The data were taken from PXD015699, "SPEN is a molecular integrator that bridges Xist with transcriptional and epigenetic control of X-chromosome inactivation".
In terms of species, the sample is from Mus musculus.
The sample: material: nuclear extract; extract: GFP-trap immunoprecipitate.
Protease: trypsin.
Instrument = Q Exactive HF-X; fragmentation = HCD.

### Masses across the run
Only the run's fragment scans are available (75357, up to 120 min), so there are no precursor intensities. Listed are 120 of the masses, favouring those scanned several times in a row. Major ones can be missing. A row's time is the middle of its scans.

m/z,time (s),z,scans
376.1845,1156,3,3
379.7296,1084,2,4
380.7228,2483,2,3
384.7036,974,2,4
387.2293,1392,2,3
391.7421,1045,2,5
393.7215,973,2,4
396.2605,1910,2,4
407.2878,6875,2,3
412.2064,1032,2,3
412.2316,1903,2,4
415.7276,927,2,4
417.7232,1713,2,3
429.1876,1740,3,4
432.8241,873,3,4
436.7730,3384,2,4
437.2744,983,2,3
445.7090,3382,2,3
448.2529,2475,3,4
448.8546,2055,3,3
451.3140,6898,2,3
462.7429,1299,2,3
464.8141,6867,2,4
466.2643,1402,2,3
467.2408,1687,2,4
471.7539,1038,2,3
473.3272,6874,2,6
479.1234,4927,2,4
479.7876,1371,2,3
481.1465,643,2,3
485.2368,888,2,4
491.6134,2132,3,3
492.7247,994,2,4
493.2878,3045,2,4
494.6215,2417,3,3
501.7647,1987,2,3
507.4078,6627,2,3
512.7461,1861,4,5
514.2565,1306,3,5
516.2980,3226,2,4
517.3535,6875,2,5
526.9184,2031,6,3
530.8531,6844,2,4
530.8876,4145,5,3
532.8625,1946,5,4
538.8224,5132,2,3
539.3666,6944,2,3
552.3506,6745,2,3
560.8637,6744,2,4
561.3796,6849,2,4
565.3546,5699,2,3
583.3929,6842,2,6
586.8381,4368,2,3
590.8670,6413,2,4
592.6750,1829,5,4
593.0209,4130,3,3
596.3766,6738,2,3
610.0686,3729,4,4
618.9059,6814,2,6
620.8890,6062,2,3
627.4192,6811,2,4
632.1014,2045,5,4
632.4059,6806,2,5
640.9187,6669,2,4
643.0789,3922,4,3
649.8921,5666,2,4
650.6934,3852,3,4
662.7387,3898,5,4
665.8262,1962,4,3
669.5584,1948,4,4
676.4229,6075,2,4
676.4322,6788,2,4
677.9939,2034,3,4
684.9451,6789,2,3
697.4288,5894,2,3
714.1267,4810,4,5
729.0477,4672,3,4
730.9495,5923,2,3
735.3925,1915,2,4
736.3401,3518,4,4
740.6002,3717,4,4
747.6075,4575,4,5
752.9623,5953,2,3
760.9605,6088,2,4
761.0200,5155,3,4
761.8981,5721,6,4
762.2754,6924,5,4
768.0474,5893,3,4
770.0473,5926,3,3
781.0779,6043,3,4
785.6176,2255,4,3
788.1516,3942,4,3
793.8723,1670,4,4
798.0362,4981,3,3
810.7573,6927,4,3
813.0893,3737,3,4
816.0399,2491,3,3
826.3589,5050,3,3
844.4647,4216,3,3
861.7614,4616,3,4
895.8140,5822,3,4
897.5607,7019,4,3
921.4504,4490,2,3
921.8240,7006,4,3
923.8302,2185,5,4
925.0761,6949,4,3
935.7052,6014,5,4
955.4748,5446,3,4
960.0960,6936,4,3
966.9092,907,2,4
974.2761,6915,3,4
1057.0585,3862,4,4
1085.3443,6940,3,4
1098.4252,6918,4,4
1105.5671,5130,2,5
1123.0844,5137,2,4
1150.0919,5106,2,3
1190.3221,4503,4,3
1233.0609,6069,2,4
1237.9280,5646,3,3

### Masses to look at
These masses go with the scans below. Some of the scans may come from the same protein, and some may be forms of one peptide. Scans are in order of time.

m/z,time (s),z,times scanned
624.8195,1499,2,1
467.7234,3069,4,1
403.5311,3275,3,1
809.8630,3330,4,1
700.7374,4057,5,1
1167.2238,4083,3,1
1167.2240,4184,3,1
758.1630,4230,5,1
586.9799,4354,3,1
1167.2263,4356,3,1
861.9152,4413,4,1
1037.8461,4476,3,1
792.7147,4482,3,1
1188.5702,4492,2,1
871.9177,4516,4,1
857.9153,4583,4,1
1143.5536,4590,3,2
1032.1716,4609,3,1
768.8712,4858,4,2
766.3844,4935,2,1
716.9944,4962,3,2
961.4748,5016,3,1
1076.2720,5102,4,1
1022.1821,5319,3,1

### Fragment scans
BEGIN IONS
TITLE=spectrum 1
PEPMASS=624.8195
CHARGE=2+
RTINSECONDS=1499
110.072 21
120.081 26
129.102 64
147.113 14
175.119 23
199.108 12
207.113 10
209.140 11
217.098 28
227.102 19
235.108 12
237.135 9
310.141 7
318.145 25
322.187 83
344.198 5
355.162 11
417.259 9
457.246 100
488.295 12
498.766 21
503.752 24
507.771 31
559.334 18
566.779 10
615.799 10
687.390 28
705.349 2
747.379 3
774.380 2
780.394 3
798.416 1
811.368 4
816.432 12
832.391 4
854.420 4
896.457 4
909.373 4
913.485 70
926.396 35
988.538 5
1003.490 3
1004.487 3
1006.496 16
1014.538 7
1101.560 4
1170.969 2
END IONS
Candidates, best first:
1. FSTPEQAAKNR: 99%
Source protein: Heterogeneous nuclear ribonucleoprotein L (Hnrnpl, Q8R081)
Assigned peaks: 120.081 immonium F, 175.119 y1, 199.108 TP internal, 207.113 a2, 217.098 b2-H2O, 227.102 PE internal, 235.108 b2, 318.145 b3-H2O, 344.198 y6++, 355.162 PEQ internal, 417.259 y3, 457.246 y8++, 488.295 y4, 498.766 y9-H2O++, 507.771 y9++, 559.334 y5, 687.390 y6, 798.416 y7-H2O, 816.432 y7, 832.391 b8, 896.457 y8-NH3, 913.485 y8, 1014.538 y9, 1101.560 y10

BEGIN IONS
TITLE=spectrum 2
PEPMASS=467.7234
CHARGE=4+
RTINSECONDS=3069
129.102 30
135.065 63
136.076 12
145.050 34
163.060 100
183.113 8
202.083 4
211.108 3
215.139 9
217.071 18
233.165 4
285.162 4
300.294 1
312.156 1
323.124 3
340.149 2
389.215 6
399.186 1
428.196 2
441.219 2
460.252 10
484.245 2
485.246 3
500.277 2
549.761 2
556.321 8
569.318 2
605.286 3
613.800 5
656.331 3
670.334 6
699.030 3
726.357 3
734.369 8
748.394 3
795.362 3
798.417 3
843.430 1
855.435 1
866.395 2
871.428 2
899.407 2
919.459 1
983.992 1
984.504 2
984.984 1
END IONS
Candidates, best first:
1. SKPGAAMVEMADGYAVDR: 90%
Source protein: Heterogeneous nuclear ribonucleoprotein L (Hnrnpl, Q8R081)
Assigned peaks: 136.076 immonium Y, 312.156 y5++, 389.215 y3, 460.252 y4, 795.362 y7, 866.395 y8, 871.428 b9

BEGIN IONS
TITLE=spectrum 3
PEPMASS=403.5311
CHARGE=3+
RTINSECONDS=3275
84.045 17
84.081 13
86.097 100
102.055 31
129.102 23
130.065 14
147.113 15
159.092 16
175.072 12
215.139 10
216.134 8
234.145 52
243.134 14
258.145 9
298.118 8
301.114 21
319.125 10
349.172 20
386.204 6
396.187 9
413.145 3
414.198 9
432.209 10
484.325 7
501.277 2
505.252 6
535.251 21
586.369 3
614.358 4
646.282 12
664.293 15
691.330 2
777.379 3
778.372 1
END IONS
Candidates, best first:
1. SSSGLLEWDSK: 99%
Source protein: Heterogeneous nuclear ribonucleoprotein L (Hnrnpl, Q8R081)
Assigned peaks: 84.045 immonium E-H2O, 84.081 immonium K-NH3, 86.097 immonium L/I, 102.055 immonium E, 129.102 y1-H2O, 147.113 y1, 159.092 immonium W, 175.072 b2, 215.139 LE-CO internal, 216.134 y2-H2O, 234.145 y2, 243.134 LE internal, 258.145 SGL internal, 301.114 b4-H2O, 319.125 b4, 349.172 y3, 414.198 b5-H2O, 432.209 b5, 535.251 y4, 646.282 y5-H2O, 664.293 y5, 777.379 y6

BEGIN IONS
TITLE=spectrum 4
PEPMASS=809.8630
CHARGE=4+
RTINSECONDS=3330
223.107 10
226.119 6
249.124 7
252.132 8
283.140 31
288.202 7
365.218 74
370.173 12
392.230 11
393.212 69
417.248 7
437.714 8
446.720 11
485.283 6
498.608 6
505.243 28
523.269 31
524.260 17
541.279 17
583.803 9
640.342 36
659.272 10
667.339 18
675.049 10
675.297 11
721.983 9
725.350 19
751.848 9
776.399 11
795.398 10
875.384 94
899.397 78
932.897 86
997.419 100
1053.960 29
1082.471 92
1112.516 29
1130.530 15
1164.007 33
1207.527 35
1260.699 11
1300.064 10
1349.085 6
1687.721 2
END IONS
Candidates, best first:
1. QPAIMPGQSYGLEDGSCSYKDFSESRNNR: 90%
Source protein: Heterogeneous nuclear ribonucleoprotein L (Hnrnpl, Q8R081)
Assigned peaks: 226.119 b2, 283.140 PGQ internal, 370.173 PGQS internal, 392.230 b4-H2O, 393.212 b4-NH3, 505.243 y8++, 523.269 b5-H2O, 541.279 b5, 721.983 y19+++, 751.848 y12++, 875.384 y15++, 899.397 y24+++, 932.897 y16++, 997.419 y17++, 1053.960 y18++, 1082.471 y19++, 1112.516 b11-H2O, 1130.530 b11, 1164.007 y20++, 1207.527 y21++, 1300.064 y23++

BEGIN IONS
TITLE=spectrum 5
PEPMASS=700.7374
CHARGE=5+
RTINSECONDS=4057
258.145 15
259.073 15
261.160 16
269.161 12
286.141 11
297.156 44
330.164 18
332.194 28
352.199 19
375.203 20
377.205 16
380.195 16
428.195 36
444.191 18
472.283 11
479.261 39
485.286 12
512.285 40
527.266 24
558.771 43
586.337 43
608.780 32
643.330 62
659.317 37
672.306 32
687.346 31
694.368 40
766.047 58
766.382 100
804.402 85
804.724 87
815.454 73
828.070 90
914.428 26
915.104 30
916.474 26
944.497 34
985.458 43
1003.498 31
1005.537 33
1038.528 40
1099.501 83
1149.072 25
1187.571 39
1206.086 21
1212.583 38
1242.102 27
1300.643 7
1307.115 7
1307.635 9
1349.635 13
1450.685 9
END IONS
Candidates, best first:
1. SKPGAAM[Oxidation]VEMADGYAVDRAITHLNNNFMFGQK: 75%
2. SKPGAAMVEM[Oxidation]ADGYAVDRAITHLNNNFMFGQK: 15%
The fragments leave the site open.
Source protein: Heterogeneous nuclear ribonucleoprotein L (Hnrnpl, Q8R081)
Assigned peaks, assuming the first: 258.145 y2-NH3, 286.141 AVD internal, 297.156 PGAA internal, 330.164 b7++, 332.194 y3, 352.199 b4-H2O, 444.191 PGAAM[Oxidation] internal, 479.261 y4, 512.285 b6, 659.317 b7, 766.047 y20+++, 766.382 y20+++ isotope, 804.402 y21+++, 828.070 y22+++, 915.104 b26+++, 985.458 y8, 1038.528 y18++, 1099.501 y9, 1206.086 y21++, 1212.583 y10, 1307.115 y23++, 1349.635 y11, 1450.685 y12

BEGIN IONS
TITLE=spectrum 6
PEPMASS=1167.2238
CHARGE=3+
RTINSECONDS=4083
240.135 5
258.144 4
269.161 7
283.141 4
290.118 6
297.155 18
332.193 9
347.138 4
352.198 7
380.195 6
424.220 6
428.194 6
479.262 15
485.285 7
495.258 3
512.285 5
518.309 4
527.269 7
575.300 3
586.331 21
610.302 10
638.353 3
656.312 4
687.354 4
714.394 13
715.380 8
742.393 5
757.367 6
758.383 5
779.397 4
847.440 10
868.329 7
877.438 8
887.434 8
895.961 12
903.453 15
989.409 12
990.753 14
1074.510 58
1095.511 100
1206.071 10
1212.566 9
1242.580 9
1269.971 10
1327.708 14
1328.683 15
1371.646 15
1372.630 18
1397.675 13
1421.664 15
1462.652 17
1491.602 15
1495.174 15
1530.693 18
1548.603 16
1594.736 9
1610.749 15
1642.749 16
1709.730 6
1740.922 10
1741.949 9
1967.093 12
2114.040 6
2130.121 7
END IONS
Candidates, best first:
1. SKPGAAM[Oxidation]VEMADGYAVDRAITHLNNNFMFGQK: 90%
Source protein: Heterogeneous nuclear ribonucleoprotein L (Hnrnpl, Q8R081)
Assigned peaks: 240.135 y4++, 258.144 y2-NH3, 290.118 AAM[Oxidation] internal, 297.155 PGAA internal, 332.193 y3, 347.138 GAAM[Oxidation] internal, 352.198 b4-H2O, 424.220 b5-NH3, 479.262 y4, 495.258 b6-NH3, 512.285 b6, 610.302 y5, 757.367 y6, 758.383 b8, 887.434 b9, 895.961 y15++, 1095.511 y30+++, 1206.071 y21++, 1212.566 y10, 1371.646 y24++, 1594.736 b16, 1642.749 y30++, 1709.730 b17

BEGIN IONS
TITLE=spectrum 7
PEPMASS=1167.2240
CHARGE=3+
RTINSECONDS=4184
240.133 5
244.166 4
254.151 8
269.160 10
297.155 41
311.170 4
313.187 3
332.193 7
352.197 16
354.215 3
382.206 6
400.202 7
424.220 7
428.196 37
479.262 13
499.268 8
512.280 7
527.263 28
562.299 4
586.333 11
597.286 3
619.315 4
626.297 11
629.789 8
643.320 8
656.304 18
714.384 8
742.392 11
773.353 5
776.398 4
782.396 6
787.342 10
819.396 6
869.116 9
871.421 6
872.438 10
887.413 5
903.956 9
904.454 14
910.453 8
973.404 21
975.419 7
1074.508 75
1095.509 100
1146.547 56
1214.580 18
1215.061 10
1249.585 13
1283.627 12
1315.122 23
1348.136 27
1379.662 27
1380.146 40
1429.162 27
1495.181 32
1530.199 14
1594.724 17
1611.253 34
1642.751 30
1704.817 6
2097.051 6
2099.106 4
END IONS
Same precursor as scan 6, but 2 min later. A modification may sit on another residue here, which would move the fragments between the two sites. Recurring here: scan 6's b6, y3, y4, y4++, y30++ and y30+++.
Candidates, best first:
1. SKPGAAMVEMADGYAVDRAITHLNNNFM[Oxidation]FGQK: 90%
Source protein: Heterogeneous nuclear ribonucleoprotein L (Hnrnpl, Q8R081)
Assigned peaks: 240.133 y4++, 297.155 PGAA internal, 313.187 b3, 332.193 y3, 352.197 b4-H2O, 354.215 KPGA internal, 424.220 b5-NH3, 428.196 PGAAM internal, 479.262 y4, 512.280 b6, 527.263 PGAAMV internal, 562.299 y5-CH4SO, 626.297 y5, 643.320 b7, 742.392 b8, 773.353 y6, 871.421 b9, 887.413 y7, 903.956 y15++, 904.454 y15++ isotope, 1095.509 y30+++, 1249.585 y22++, 1315.122 y23++, 1379.662 y24++, 1429.162 y25++, 1530.199 y27++, 1642.751 y30++

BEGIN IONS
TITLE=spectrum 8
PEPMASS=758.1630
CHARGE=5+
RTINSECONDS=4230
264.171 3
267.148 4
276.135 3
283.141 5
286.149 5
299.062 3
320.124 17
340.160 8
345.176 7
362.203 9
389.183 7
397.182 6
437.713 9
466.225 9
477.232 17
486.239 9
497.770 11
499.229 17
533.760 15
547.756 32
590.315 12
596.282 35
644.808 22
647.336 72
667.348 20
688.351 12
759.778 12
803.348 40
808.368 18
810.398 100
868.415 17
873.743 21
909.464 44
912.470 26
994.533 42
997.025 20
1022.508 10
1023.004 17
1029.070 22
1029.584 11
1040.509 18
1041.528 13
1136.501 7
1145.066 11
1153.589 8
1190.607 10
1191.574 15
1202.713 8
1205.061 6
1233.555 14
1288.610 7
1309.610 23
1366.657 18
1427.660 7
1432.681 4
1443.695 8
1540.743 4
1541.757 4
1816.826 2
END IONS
Candidates, best first:
1. YGPQYGHPPPPPPPPDYGPH[Oxidation]ADSPVLMVYGLDQSK: 25%
2. YGPQYGHPPPPPPPPDYGPHADSPVLM[Oxidation]VYGLDQSK: 25%
3. YGPQYGHPPPPPPPPDYGP[Oxidation]HADSPVLMVYGLDQSK: 10%
4. YGPQYGHPPPPPP[Oxidation]PPDYGPHADSPVLMVYGLDQSK: 10%
5. something else: 30%
The fragments leave the site open.
Source protein: Heterogeneous nuclear ribonucleoprotein L (Hnrnpl, Q8R081), if the peptide is right
Assigned peaks, assuming the first: 283.141 GPQ internal, 345.176 y3-NH3, 362.203 y3, 389.183 PQY internal, 477.232 y4, 499.229 b9++, 547.756 b10++, 590.315 y5, 596.282 b11++, 644.808 b12++, 647.336 y6, 803.348 b7, 810.398 y7, 909.464 y8, 1040.509 y9, 1153.589 y10, 1288.610 b12

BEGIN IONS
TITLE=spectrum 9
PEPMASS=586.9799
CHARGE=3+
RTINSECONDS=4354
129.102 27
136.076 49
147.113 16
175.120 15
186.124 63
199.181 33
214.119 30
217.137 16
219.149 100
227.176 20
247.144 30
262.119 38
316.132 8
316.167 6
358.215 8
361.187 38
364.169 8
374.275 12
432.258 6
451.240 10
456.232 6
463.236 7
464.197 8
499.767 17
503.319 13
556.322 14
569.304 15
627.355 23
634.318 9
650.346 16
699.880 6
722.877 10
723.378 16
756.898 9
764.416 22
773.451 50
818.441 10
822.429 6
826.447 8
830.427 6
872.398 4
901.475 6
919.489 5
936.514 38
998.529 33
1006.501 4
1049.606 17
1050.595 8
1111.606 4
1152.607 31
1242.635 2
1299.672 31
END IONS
Candidates, best first:
1. VFNVFCLYGNVEKVK: 99%
Source protein: Heterogeneous nuclear ribonucleoprotein L (Hnrnpl, Q8R081)
Assigned peaks: 129.102 y1-H2O, 136.076 immonium Y, 147.113 y1, 186.124 NV-CO internal, 214.119 NV internal, 219.149 a2, 247.144 b2, 262.119 FN internal, 361.187 b3, 364.169 FCL internal, 374.275 y3, 463.236 VFCL internal, 464.197 NVFC internal, 503.319 y4, 650.346 y11++, 699.880 y12++, 756.898 y13++, 773.451 y7, 830.427 y14++, 919.489 y8-NH3, 936.514 y8, 1049.606 y9, 1152.607 y10, 1299.672 y11
Looks chimeric with: LLMLQNALTTMLPHHAGLNPR/4 at m/z 586.07, with 175.120 y1, 227.176 b2, 358.215 b3, 556.322 y5, 627.355 y6, 764.416 y7, 901.475 y8, 998.529 y9, 1111.606 y10

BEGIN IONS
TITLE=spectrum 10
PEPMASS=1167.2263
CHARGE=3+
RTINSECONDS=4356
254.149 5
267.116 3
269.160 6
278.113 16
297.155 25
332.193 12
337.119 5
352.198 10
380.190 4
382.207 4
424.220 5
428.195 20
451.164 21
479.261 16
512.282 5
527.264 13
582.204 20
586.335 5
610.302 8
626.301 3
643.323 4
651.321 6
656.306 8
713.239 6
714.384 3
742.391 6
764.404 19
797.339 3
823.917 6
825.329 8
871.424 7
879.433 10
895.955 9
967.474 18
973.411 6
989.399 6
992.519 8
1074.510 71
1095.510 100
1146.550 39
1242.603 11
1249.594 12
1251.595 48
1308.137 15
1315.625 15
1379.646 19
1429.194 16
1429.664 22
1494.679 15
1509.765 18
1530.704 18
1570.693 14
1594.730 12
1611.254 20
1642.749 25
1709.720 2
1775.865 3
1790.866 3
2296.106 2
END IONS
The same precursor as scan 7, but 3 min later. A modification may sit on another residue here, which would move the fragments between the two sites. Shared peaks include scan 7's b7, b8, b9, y3, y4, y24++, y30++ and y30+++.
Candidates, best first:
1. SKPGAAMVEM[Oxidation]ADGYAVDRAITHLNNNFMFGQK: 85%
2. something else: 15%
Source protein: Heterogeneous nuclear ribonucleoprotein L (Hnrnpl, Q8R081)
Assigned peaks: 297.155 PGAA internal, 332.193 y3, 352.198 b4-H2O, 424.220 b5-NH3, 428.195 PGAAM internal, 479.261 y4, 512.282 b6, 527.264 PGAAMV internal, 610.302 y5, 626.301 b7-NH3, 643.323 b7, 742.391 b8, 871.424 b9, 895.955 y15++, 1095.510 y30+++, 1249.594 b24-NH3++, 1379.646 y24++, 1429.194 y25++, 1494.679 y26++, 1594.730 b16, 1642.749 y30++, 1709.720 b17, 2296.106 y20
Looks chimeric with: STPDGTEHGEFLALDLGGTNFR/2 at m/z 1167.56, with 651.321 y6, 764.404 y7, 879.433 y8, 992.519 y9, 1509.765 y14, 1570.693 b15, 1775.865 y16

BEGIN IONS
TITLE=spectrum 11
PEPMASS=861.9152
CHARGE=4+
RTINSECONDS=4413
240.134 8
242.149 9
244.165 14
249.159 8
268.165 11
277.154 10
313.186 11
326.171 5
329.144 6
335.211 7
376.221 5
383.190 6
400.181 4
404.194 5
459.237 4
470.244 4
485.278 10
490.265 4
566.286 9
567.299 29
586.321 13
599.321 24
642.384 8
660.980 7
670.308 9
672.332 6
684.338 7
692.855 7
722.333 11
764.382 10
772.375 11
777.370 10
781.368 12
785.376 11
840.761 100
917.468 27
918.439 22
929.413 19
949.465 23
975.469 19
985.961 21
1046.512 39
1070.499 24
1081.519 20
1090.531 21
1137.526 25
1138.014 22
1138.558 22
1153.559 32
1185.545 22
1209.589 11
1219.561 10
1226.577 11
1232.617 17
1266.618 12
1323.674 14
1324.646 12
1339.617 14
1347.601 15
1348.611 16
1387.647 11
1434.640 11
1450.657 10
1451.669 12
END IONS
Candidates, best first:
1. SERSSSGLLEWDSKSDALETLGFLNHYQM[Oxidation]K: 90%
Source protein: Heterogeneous nuclear ribonucleoprotein L (Hnrnpl, Q8R081)
Assigned peaks: 404.194 y3-H2O, 459.237 b9++, 684.338 y11++, 722.333 y5, 772.375 y6-CH4SO, 917.468 b9, 918.439 b17++, 949.465 y7, 1046.512 b10, 1081.519 b20-NH3++, 1137.526 b21-H2O++, 1153.559 y9, 1266.618 y10, 1347.601 b12, 1348.611 b12 isotope, 1434.640 b13

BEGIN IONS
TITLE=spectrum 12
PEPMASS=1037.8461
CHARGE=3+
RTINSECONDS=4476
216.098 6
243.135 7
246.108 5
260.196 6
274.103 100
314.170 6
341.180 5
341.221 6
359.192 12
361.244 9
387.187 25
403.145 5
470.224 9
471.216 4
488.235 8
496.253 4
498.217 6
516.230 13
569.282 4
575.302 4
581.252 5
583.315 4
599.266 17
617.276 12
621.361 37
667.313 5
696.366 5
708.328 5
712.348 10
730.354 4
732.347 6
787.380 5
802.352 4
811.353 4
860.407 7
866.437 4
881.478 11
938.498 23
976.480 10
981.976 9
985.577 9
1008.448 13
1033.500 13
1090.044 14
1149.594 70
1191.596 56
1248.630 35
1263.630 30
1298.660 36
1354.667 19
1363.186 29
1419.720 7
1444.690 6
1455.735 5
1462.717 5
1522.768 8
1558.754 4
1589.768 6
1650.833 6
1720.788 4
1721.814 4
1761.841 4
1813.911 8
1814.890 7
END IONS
Candidates, best first:
1. SDALETLGFLNHYQMKNPNGPYPYTLK: 99%
Source protein: Heterogeneous nuclear ribonucleoprotein L (Hnrnpl, Q8R081)
Assigned peaks: 243.135 LE internal, 246.108 a3, 260.196 y2, 274.103 b3, 314.170 ALE internal, 359.192 a4, 361.244 y3, 387.187 b4, 488.235 a5, 498.217 b5-H2O, 516.230 b5, 575.302 y10++, 599.266 b6-H2O, 617.276 b6, 621.361 y5, 696.366 y12++, 712.348 b7-H2O, 730.354 b7, 787.380 b8, 881.478 y7, 938.498 y8, 981.976 b17++, 1149.594 y10, 1191.596 y20++, 1263.630 y11, 1354.667 y23-NH3++, 1363.186 y23++, 1419.720 y24++, 1444.690 b13-NH3, 1522.768 y13, 1589.768 b14, 1650.833 y14, 1720.788 b15, 1813.911 y15

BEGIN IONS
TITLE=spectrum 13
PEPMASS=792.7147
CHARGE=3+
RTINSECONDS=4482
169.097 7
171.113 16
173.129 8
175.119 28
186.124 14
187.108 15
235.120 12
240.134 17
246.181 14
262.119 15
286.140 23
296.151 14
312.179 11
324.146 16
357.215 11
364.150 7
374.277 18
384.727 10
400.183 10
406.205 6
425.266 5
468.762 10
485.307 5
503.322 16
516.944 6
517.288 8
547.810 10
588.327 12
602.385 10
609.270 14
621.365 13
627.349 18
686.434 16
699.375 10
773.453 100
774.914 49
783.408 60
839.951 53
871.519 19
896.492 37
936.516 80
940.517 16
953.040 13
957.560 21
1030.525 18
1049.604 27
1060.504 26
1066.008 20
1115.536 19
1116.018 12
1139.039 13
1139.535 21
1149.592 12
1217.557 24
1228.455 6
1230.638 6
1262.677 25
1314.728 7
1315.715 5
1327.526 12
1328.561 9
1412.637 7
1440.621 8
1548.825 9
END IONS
Candidates, best first:
1. M[Oxidation]NCD[Dehydrated]RVFNVFCLYGNVEKVK: 35%
2. something else: 65%
Source protein: Heterogeneous nuclear ribonucleoprotein L (Hnrnpl, Q8R081), if the peptide is right
Assigned peaks: 246.181 y2, 357.215 VEK internal, 374.277 y3, 400.183 GNVE internal, 468.762 y8++, 485.307 y4-H2O, 503.322 y4, 517.288 RVFN internal, 602.385 y5, 773.453 y7, 936.516 y8, 1049.604 y9, 1327.526 b11, 1412.637 a12, 1440.621 b12

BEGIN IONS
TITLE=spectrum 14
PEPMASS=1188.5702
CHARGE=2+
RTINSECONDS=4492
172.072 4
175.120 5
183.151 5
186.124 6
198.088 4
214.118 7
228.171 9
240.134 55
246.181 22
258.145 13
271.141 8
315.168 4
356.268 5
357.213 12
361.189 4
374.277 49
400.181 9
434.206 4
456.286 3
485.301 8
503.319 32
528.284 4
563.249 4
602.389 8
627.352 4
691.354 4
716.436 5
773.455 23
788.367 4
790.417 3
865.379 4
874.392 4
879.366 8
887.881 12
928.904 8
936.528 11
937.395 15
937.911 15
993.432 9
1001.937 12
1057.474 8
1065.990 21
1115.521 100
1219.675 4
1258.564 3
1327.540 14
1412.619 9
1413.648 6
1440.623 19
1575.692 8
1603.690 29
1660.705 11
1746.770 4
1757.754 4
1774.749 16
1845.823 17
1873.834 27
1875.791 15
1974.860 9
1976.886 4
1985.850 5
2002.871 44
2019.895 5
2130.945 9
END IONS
Candidates, best first:
1. M[Oxidation]NCD[Dehydrated]RVFNVFCLYGNVEKVK: 35%
2. something else: 65%
Source protein: Heterogeneous nuclear ribonucleoprotein L (Hnrnpl, Q8R081), if the peptide is right
Assigned peaks: 172.072 GN internal, 186.124 NV-CO internal, 198.088 b2-CH4SO, 214.118 NV internal, 228.171 y2-H2O, 240.134 EK-H2O internal, 246.181 y2, 258.145 EK internal, 271.141 GNV internal, 356.268 y3-H2O, 357.213 VEK internal, 361.189 VFN internal, 374.277 y3, 400.181 GNVE internal, 434.206 YGNV internal, 456.286 VEKV internal, 485.301 y4-H2O, 503.319 y4, 602.389 y5, 691.354 y12-NH3++, 716.436 y6, 773.455 y7, 879.366 b15-NH3++, 887.881 b15++, 928.904 b16-NH3++, 936.528 y8, 993.432 b17-NH3++, 1001.937 b17++, 1057.474 b18-NH3++, 1065.990 b18++, 1115.521 b19++, 1327.540 b11, 1440.623 b12, 1575.692 a13, 1603.690 b13, 1660.705 b14, 1746.770 a15, 1757.754 b15-NH3, 1774.749 b15, 1845.823 a16, 1873.834 b16, 1974.860 a17, 1985.850 b17-NH3, 2002.871 b17, 2130.945 b18

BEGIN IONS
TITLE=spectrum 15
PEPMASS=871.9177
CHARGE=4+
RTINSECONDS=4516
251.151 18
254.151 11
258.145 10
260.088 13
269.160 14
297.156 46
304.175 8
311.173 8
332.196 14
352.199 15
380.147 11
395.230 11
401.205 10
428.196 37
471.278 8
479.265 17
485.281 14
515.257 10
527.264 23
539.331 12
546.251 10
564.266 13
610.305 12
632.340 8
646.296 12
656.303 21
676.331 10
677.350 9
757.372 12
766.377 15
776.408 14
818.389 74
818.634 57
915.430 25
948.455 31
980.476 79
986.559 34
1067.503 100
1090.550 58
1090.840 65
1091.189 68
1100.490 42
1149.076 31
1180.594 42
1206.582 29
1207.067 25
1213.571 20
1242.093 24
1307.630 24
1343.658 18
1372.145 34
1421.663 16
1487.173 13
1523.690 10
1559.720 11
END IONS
Candidates, best first:
1. SKPGAAMVEMADGYAVDRAITHLNNN[Deamidated]FMFGQK: 35%
2. SKPGAAMVEMADGYAVDRAITHLN[Deamidated]NNFMFGQK: 30%
3. SKPGAAMVEMADGYAVDRAITHLNN[Deamidated]NFMFGQK: 25%
The fragments leave the site open.
Source protein: Heterogeneous nuclear ribonucleoprotein L (Hnrnpl, Q8R081)
Assigned peaks, assuming the first: 258.145 y2-NH3, 297.156 PGAA internal, 332.196 y3, 352.199 b4-H2O, 428.196 y7-NH3++, 479.265 y4, 527.264 PGAAMV internal, 610.305 y5, 757.372 y6, 766.377 y20+++, 818.389 y14++, 1100.490 y9, 1149.076 y20++, 1206.582 y21++, 1213.571 y10, 1242.093 y22++, 1307.630 y23++, 1372.145 y24++, 1421.663 y25++, 1487.173 y26++

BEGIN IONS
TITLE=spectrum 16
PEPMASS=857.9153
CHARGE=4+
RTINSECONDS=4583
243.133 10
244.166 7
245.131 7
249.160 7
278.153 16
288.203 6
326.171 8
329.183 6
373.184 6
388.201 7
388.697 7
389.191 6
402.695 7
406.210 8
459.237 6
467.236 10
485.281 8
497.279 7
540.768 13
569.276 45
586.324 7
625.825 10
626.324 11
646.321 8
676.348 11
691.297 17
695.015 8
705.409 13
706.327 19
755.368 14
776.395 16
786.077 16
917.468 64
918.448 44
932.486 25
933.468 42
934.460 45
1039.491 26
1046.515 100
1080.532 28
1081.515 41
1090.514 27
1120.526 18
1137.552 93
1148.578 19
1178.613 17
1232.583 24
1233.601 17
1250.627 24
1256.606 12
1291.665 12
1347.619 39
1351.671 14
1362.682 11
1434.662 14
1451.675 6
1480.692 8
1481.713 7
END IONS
Against scan 11, the neutral mass is about 16.00 Da lighter. Recurring here: that scan's b9, b9++, b10, b12 and b13. Shifted by that mass, divided by the ion's charge: that scan's y5 to 706.327, y7 to 933.468, y9 to 1137.552, y10 to 1250.627, y11++ to 676.348.
Candidates, best first:
1. SERSSSGLLEWDSKSDALETLGFLNHYQMK: 99%
Source protein: Heterogeneous nuclear ribonucleoprotein L (Hnrnpl, Q8R081)
Assigned peaks: 243.133 LE internal, 278.153 y2, 373.184 b3, 388.201 y3-H2O, 389.191 y3-NH3, 402.695 b8++, 406.210 y3, 459.237 b9++, 467.236 y7++, 540.768 y8++, 569.276 y4, 625.825 y10++, 626.324 y10++ isotope, 676.348 y11++, 691.297 b7, 706.327 y5, 917.468 b9, 933.468 y7, 1039.491 b19++, 1046.515 b10, 1080.532 y8, 1081.515 b20-NH3++, 1090.514 y19-NH3++, 1120.526 y9-NH3, 1137.552 y9, 1232.583 b11, 1233.601 y10-NH3, 1250.627 y10, 1256.606 y21++, 1347.619 b12, 1351.671 y11, 1434.662 b13

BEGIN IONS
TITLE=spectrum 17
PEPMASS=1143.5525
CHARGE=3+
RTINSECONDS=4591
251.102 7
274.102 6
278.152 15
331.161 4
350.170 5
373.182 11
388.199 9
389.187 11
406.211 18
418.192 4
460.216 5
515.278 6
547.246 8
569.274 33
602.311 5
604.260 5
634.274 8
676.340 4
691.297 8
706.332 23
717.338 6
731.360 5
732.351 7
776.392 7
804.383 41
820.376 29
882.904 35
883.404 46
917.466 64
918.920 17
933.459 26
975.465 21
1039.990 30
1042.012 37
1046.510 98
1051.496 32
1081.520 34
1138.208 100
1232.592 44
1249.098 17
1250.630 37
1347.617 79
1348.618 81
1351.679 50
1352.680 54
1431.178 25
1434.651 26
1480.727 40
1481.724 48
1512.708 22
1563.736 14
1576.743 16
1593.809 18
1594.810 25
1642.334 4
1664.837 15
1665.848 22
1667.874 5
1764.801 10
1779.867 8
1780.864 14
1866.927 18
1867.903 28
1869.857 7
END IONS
The same neutral mass as scan 16, at another charge and at about the same time. Shared peaks include scan 16's y2, y3, y4, y5, y7, y10, y11 and y11++.
Candidates, best first:
1. SERSSSGLLEWDSKSDALETLGFLNHYQMK: 99%
Source protein: Heterogeneous nuclear ribonucleoprotein L (Hnrnpl, Q8R081)
Assigned peaks: 274.102 SDA internal, 278.152 y2, 331.161 DSK internal, 373.182 b3, 388.199 y3-H2O, 389.187 y3-NH3, 406.211 y3, 418.192 DSKS internal, 460.216 b4, 547.246 b5, 569.274 y4, 634.274 b6, 676.340 y11++, 691.297 b7, 706.332 y5, 732.351 y12-NH3++, 776.392 a8, 804.383 b8, 820.376 y6, 882.904 b16++, 883.404 b16++ isotope, 917.466 b9, 933.459 y7, 1046.510 b10, 1232.592 b11, 1250.630 y10, 1347.617 b12, 1348.618 b12 isotope, 1351.679 y11, 1352.680 y11 isotope, 1434.651 b13, 1480.727 y12, 1481.724 y12 isotope, 1593.809 y13, 1594.810 y13 isotope, 1664.837 y14, 1665.848 y14 isotope, 1764.801 b16, 1779.867 y15, 1780.864 y15 isotope

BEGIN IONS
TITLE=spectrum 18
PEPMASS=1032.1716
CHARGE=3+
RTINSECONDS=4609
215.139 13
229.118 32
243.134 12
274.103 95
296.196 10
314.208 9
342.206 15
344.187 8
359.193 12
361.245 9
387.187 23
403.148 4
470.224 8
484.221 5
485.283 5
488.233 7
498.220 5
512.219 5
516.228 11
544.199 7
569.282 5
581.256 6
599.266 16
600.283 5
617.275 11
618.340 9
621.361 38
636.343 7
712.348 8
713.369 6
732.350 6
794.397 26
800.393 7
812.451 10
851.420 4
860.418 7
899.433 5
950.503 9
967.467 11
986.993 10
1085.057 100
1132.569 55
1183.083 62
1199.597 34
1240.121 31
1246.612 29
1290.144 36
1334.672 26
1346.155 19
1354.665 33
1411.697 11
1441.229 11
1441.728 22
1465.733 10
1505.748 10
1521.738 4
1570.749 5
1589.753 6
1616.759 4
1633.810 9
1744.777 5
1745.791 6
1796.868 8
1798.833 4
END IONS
Relative to scan 12, the neutral mass is about 17.02 Da lighter. Recurring here: that scan's b3, b4, b5, b6, b14, y3 and y5. Shifted by that mass: scan 12's y10 to 1132.569, y11 to 1246.612, y13 to 1505.748, y14 to 1633.810, y15 to 1796.868.
Candidates, best first:
1. SDALETLGFLNHYQMKNPN[Ammonia-loss]GPYPYTLK: 70%
2. something else: 30%
Source protein: Heterogeneous nuclear ribonucleoprotein L (Hnrnpl, Q8R081), if the peptide is right
Assigned peaks: 215.139 TL internal, 243.134 LE internal, 274.103 b3, 359.193 a4, 361.245 y3, 387.187 b4, 488.233 a5, 498.220 b5-H2O, 516.228 b5, 599.266 b6-H2O, 617.275 b6, 621.361 y5, 712.348 b7-H2O, 967.467 y16++, 1132.569 y10, 1183.083 y20++, 1246.612 y11, 1290.144 y22++, 1346.155 y23-NH3++, 1354.665 y23++, 1505.748 y13, 1589.753 b14, 1633.810 y14, 1796.868 y15

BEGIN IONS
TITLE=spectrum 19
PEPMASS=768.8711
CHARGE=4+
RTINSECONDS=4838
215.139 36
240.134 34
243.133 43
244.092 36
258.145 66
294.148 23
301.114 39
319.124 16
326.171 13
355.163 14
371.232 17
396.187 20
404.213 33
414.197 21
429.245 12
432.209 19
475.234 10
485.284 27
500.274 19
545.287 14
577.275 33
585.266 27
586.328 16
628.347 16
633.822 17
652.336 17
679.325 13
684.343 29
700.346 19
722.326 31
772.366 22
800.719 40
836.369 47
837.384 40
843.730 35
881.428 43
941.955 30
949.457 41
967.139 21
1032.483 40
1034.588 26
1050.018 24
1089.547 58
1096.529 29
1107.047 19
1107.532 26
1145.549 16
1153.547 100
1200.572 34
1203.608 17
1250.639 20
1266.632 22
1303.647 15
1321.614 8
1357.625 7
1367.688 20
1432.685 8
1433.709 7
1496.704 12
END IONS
Compared with scan 11, the neutral mass is about 372.18 Da lighter. Recurring here: scan 11's y5, y7, y9, y10 and y11++. Shifted by that mass: that scan's b9 to 545.287 (b6 here).
Candidates, best first:
1. SSSGLLEWDSKSDALETLGFLNHYQM[Oxidation]K: 99%
Source protein: Heterogeneous nuclear ribonucleoprotein L (Hnrnpl, Q8R081)
Assigned peaks: 215.139 TL internal, 240.134 SGL-H2O internal, 243.133 LE internal, 244.092 b3-H2O, 258.145 SGL internal, 294.148 y2, 301.114 b4-H2O, 319.124 b4, 371.232 SGLL internal, 404.213 a5, 414.197 b5-H2O, 432.209 b5, 475.234 y7++, 545.287 b6, 577.275 y9++, 585.266 y4, 633.822 y10++, 684.343 y11++, 722.326 y5, 836.369 y6, 941.955 y16++, 949.457 y7, 1089.547 y9-CH4SO, 1096.529 y8, 1107.047 y19++, 1153.547 y9, 1266.632 y10, 1367.688 y11, 1496.704 y12

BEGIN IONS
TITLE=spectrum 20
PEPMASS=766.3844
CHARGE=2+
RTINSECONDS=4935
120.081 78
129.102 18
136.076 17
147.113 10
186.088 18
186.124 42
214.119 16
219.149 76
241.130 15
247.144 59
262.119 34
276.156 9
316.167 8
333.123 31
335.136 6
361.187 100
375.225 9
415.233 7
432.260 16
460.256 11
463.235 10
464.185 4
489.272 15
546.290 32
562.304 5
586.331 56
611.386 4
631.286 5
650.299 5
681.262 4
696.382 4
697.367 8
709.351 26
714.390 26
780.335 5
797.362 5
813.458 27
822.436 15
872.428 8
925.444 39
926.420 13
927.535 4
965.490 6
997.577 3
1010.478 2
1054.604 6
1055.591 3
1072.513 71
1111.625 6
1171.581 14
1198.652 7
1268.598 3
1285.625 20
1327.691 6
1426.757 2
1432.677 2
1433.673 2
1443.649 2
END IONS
Compared with scan 9, the neutral mass is about 227.16 Da lighter. The peaks in common include scan 9's b2, b3 and y1. Shifted by that mass: scan 9's y4 to 276.156 (y2 here), y7 to 546.290 (y5 here), y8 to 709.351 (y6 here), y9 to 822.436 (y7 here), y10 to 925.444 (y8 here).
Candidates, best first:
1. VFNVFCLYGNVEK: 99%
Source protein: Heterogeneous nuclear ribonucleoprotein L (Hnrnpl, Q8R081)
Assigned peaks: 120.081 immonium F, 129.102 y1-H2O, 136.076 immonium Y, 147.113 y1, 186.124 NV-CO internal, 214.119 NV internal, 219.149 a2, 247.144 b2, 262.119 FN internal, 276.156 y2, 335.136 YGN internal, 361.187 b3, 375.225 y3, 432.260 a4, 460.256 b4, 463.235 VFCL internal, 489.272 y4, 546.290 y5, 709.351 y6, 822.436 y7, 925.444 y8, 1072.513 y9, 1171.581 y10, 1268.598 y11-NH3, 1285.625 y11

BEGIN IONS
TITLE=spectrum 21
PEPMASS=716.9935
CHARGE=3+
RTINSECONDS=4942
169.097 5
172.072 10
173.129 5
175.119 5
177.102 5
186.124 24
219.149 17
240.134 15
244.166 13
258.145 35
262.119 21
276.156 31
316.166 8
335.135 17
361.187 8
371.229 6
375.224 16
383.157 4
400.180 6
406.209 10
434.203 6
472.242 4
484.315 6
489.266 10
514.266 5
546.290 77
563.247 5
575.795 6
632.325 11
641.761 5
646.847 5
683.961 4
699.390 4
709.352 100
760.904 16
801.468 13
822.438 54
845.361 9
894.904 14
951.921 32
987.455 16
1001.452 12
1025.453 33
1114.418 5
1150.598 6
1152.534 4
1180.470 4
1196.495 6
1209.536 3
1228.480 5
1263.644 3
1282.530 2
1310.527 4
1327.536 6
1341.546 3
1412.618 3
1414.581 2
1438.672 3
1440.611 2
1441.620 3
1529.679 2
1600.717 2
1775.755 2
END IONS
Candidates, best first:
1. M[Oxidation]NCD[Dehydrated]RVFNVFCLYGNVEK: 35%
2. something else: 65%
Source protein: Heterogeneous nuclear ribonucleoprotein L (Hnrnpl, Q8R081), if the peptide is right
Assigned peaks: 172.072 GN internal, 258.145 y2-H2O, 262.119 FN internal, 276.156 y2, 335.135 YGN internal, 361.187 VFN internal, 375.224 y3, 400.180 GNVE internal, 434.203 YGNV internal, 472.242 y4-NH3, 489.266 y4, 546.290 y5, 709.352 y6, 822.438 y7, 1327.536 b11, 1412.618 a12, 1440.611 b12, 1441.620 b12 isotope

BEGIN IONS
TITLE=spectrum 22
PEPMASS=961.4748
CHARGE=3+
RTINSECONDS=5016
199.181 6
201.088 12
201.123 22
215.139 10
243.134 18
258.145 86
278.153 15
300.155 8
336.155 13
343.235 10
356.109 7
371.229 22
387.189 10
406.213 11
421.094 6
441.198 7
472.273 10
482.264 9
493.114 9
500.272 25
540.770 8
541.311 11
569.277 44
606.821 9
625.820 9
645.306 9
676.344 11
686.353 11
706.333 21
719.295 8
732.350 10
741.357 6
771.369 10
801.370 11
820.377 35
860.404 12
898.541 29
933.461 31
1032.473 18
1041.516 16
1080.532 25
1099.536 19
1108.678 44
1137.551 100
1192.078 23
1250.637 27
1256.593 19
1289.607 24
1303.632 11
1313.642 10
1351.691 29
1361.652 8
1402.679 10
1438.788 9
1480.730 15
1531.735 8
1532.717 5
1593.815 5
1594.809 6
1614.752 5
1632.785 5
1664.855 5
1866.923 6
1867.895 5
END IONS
Compared with scan 16, this peptide measures about 546.23 Da lighter. The peaks in common include that scan's y8, y8++, y9, y10, y10++, y11, y11++ and y21++. Moved by the same mass: scan 16's b9 to 371.229 (b4 here), b11 to 686.353 (b6 here), b12 to 801.370 (b7 here).
Candidates, best first:
1. SGLLEWDSKSDALETLGFLNHYQMK: 99%
Source protein: Heterogeneous nuclear ribonucleoprotein L (Hnrnpl, Q8R081)
Assigned peaks: 215.139 TL internal, 243.134 LE internal, 258.145 b3, 278.153 y2, 300.155 DAL internal, 343.235 a4, 371.229 b4, 387.189 SDAL internal, 406.213 y3, 482.264 b5-H2O, 500.272 b5, 540.770 y8++, 569.277 y4, 625.820 y10++, 645.306 b12++, 676.344 y11++, 686.353 b6, 706.333 y5, 732.350 y12-NH3++, 801.370 b7, 820.377 y6, 933.461 y7, 1041.516 y18++, 1080.532 y8, 1137.551 y9, 1192.078 y20++, 1250.637 y10, 1256.593 y21++, 1289.607 b12, 1351.691 y11, 1402.679 b13, 1480.730 y12, 1531.735 b14, 1593.815 y13, 1594.809 y13 isotope, 1614.752 b15-H2O, 1632.785 b15, 1664.855 y14, 1866.923 y16

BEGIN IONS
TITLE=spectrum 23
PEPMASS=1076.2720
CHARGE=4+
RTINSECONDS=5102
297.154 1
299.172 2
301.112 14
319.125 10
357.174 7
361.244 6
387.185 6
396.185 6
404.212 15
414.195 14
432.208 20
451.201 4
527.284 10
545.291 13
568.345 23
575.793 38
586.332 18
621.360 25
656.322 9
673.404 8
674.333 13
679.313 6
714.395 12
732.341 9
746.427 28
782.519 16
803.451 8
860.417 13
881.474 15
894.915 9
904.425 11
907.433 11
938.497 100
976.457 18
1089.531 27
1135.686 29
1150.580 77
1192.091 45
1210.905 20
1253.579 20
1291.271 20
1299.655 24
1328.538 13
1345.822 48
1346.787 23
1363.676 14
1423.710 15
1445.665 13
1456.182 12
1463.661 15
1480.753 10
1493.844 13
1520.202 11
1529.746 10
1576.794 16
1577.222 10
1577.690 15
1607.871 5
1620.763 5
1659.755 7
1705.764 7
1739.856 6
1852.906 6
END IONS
Compared with scan 12, the neutral mass is about 1190.54 Da heavier. The peaks in common include that scan's y3, y5, y7 and y8.
Candidates, best first:
1. SSSGLLEWDSKSDALETLGFLNHYQMKNPN[Deamidated]GPYPYTLK: 90%
Source protein: Heterogeneous nuclear ribonucleoprotein L (Hnrnpl, Q8R081)
Assigned peaks: 301.112 b4-H2O, 319.125 b4, 361.244 y3, 387.185 SDAL internal, 404.212 a5, 414.195 b5-H2O, 432.208 b5, 527.284 b6-H2O, 545.291 b6, 575.793 y10++, 621.360 y5, 656.322 b7-H2O, 674.333 b7, 732.341 b14++, 860.417 b8, 881.474 y7, 894.915 b17-H2O++, 938.497 y8, 976.457 y16++, 1150.580 y10, 1192.091 y20++, 1363.676 y23++, 1445.665 b14-H2O, 1463.661 b14

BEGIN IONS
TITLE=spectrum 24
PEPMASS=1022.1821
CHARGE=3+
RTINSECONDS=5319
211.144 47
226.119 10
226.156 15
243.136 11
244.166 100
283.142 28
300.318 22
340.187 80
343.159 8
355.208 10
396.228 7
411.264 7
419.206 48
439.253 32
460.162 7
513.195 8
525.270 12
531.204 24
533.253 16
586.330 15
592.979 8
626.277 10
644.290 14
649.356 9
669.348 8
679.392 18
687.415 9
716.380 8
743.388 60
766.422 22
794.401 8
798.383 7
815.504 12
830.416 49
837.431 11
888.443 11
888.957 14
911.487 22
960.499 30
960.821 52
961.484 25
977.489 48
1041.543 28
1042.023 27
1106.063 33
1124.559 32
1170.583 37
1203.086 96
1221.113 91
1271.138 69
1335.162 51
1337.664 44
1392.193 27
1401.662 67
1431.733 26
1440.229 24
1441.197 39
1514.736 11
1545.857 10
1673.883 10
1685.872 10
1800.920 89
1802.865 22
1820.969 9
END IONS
Candidates, best first:
1. NAPLEVTEENFFEICDELGVKRPTSVK: 99%
Source protein: Heterogeneous nuclear ribonucleoprotein L (Hnrnpl, Q8R081)
Assigned peaks: 283.142 b3, 340.187 PLE internal, 355.208 RPT internal, 396.228 b4, 439.253 PLEV internal, 525.270 b5, 669.348 PLEVTE internal, 687.415 y6, 716.380 y13++, 815.504 y7, 1041.543 y18++, 1106.063 y19++, 1170.583 y20++, 1221.113 y21++, 1335.162 y23++, 1401.662 b25-NH3++, 1431.733 y25-NH3++, 1440.229 y25++, 1673.883 y15, 1820.969 y16

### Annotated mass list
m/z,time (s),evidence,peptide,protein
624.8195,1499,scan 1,FSTPEQAAKNR,Hnrnpl
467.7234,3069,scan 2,SKPGAAMVEMADGYAVDR,Hnrnpl
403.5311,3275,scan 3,SSSGLLEWDSK,Hnrnpl
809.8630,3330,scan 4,QPAIMPGQSYGLEDGSCSYKDFSESRNNR,Hnrnpl
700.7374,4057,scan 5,SKPGAAM[Oxidation]VEMADGYAVDRAITHLNNNFMFGQK (site uncertain),Hnrnpl
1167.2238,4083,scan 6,SKPGAAM[Oxidation]VEMADGYAVDRAITHLNNNFMFGQK,Hnrnpl
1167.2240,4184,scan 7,SKPGAAMVEMADGYAVDRAITHLNNNFM[Oxidation]FGQK,Hnrnpl
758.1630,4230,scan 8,YGPQYGHPPPPPPPPDYGPH[Oxidation]ADSPVLMVYGLDQSK (only a guess),"Hnrnpl, if the peptide is right"
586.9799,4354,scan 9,VFNVFCLYGNVEKVK,Hnrnpl
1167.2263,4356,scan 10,SKPGAAMVEM[Oxidation]ADGYAVDRAITHLNNNFMFGQK,Hnrnpl
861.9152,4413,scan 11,SERSSSGLLEWDSKSDALETLGFLNHYQM[Oxidation]K,Hnrnpl
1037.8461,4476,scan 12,SDALETLGFLNHYQMKNPNGPYPYTLK,Hnrnpl
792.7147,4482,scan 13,M[Oxidation]NCD[Dehydrated]RVFNVFCLYGNVEKVK (only a guess),"Hnrnpl, if the peptide is right"
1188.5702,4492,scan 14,M[Oxidation]NCD[Dehydrated]RVFNVFCLYGNVEKVK (only a guess),"Hnrnpl, if the peptide is right"
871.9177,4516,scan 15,SKPGAAMVEMADGYAVDRAITHLNNN[Deamidated]FMFGQK (site uncertain),Hnrnpl
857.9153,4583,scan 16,SERSSSGLLEWDSKSDALETLGFLNHYQMK,Hnrnpl
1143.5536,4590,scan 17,SERSSSGLLEWDSKSDALETLGFLNHYQMK,Hnrnpl
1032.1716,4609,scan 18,SDALETLGFLNHYQMKNPN[Ammonia-loss]GPYPYTLK (uncertain),"Hnrnpl, if the peptide is right"
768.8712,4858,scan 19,SSSGLLEWDSKSDALETLGFLNHYQM[Oxidation]K,Hnrnpl
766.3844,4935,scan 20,VFNVFCLYGNVEK,Hnrnpl
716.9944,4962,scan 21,M[Oxidation]NCD[Dehydrated]RVFNVFCLYGNVEK (only a guess),"Hnrnpl, if the peptide is right"
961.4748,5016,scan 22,SGLLEWDSKSDALETLGFLNHYQMK,Hnrnpl
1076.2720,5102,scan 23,SSSGLLEWDSKSDALETLGFLNHYQMKNPN[Deamidated]GPYPYTLK,Hnrnpl
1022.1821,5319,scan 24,NAPLEVTEENFFEICDELGVKRPTSVK,Hnrnpl

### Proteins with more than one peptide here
- Scans 1, 2, 3, 4, 5, 6, 7, 9, 10, 11, 12, 15, 16, 17, 19, 20, 22, 23 and 24: 13 peptides of Heterogeneous nuclear ribonucleoprotein L (Hnrnpl, Q8R081). These scans cover residues 396-410, 414-445, 453-492, 504-530 and 536-576 of its 586 residues. Scans 8, 13, 14, 18 and 21 may belong here too.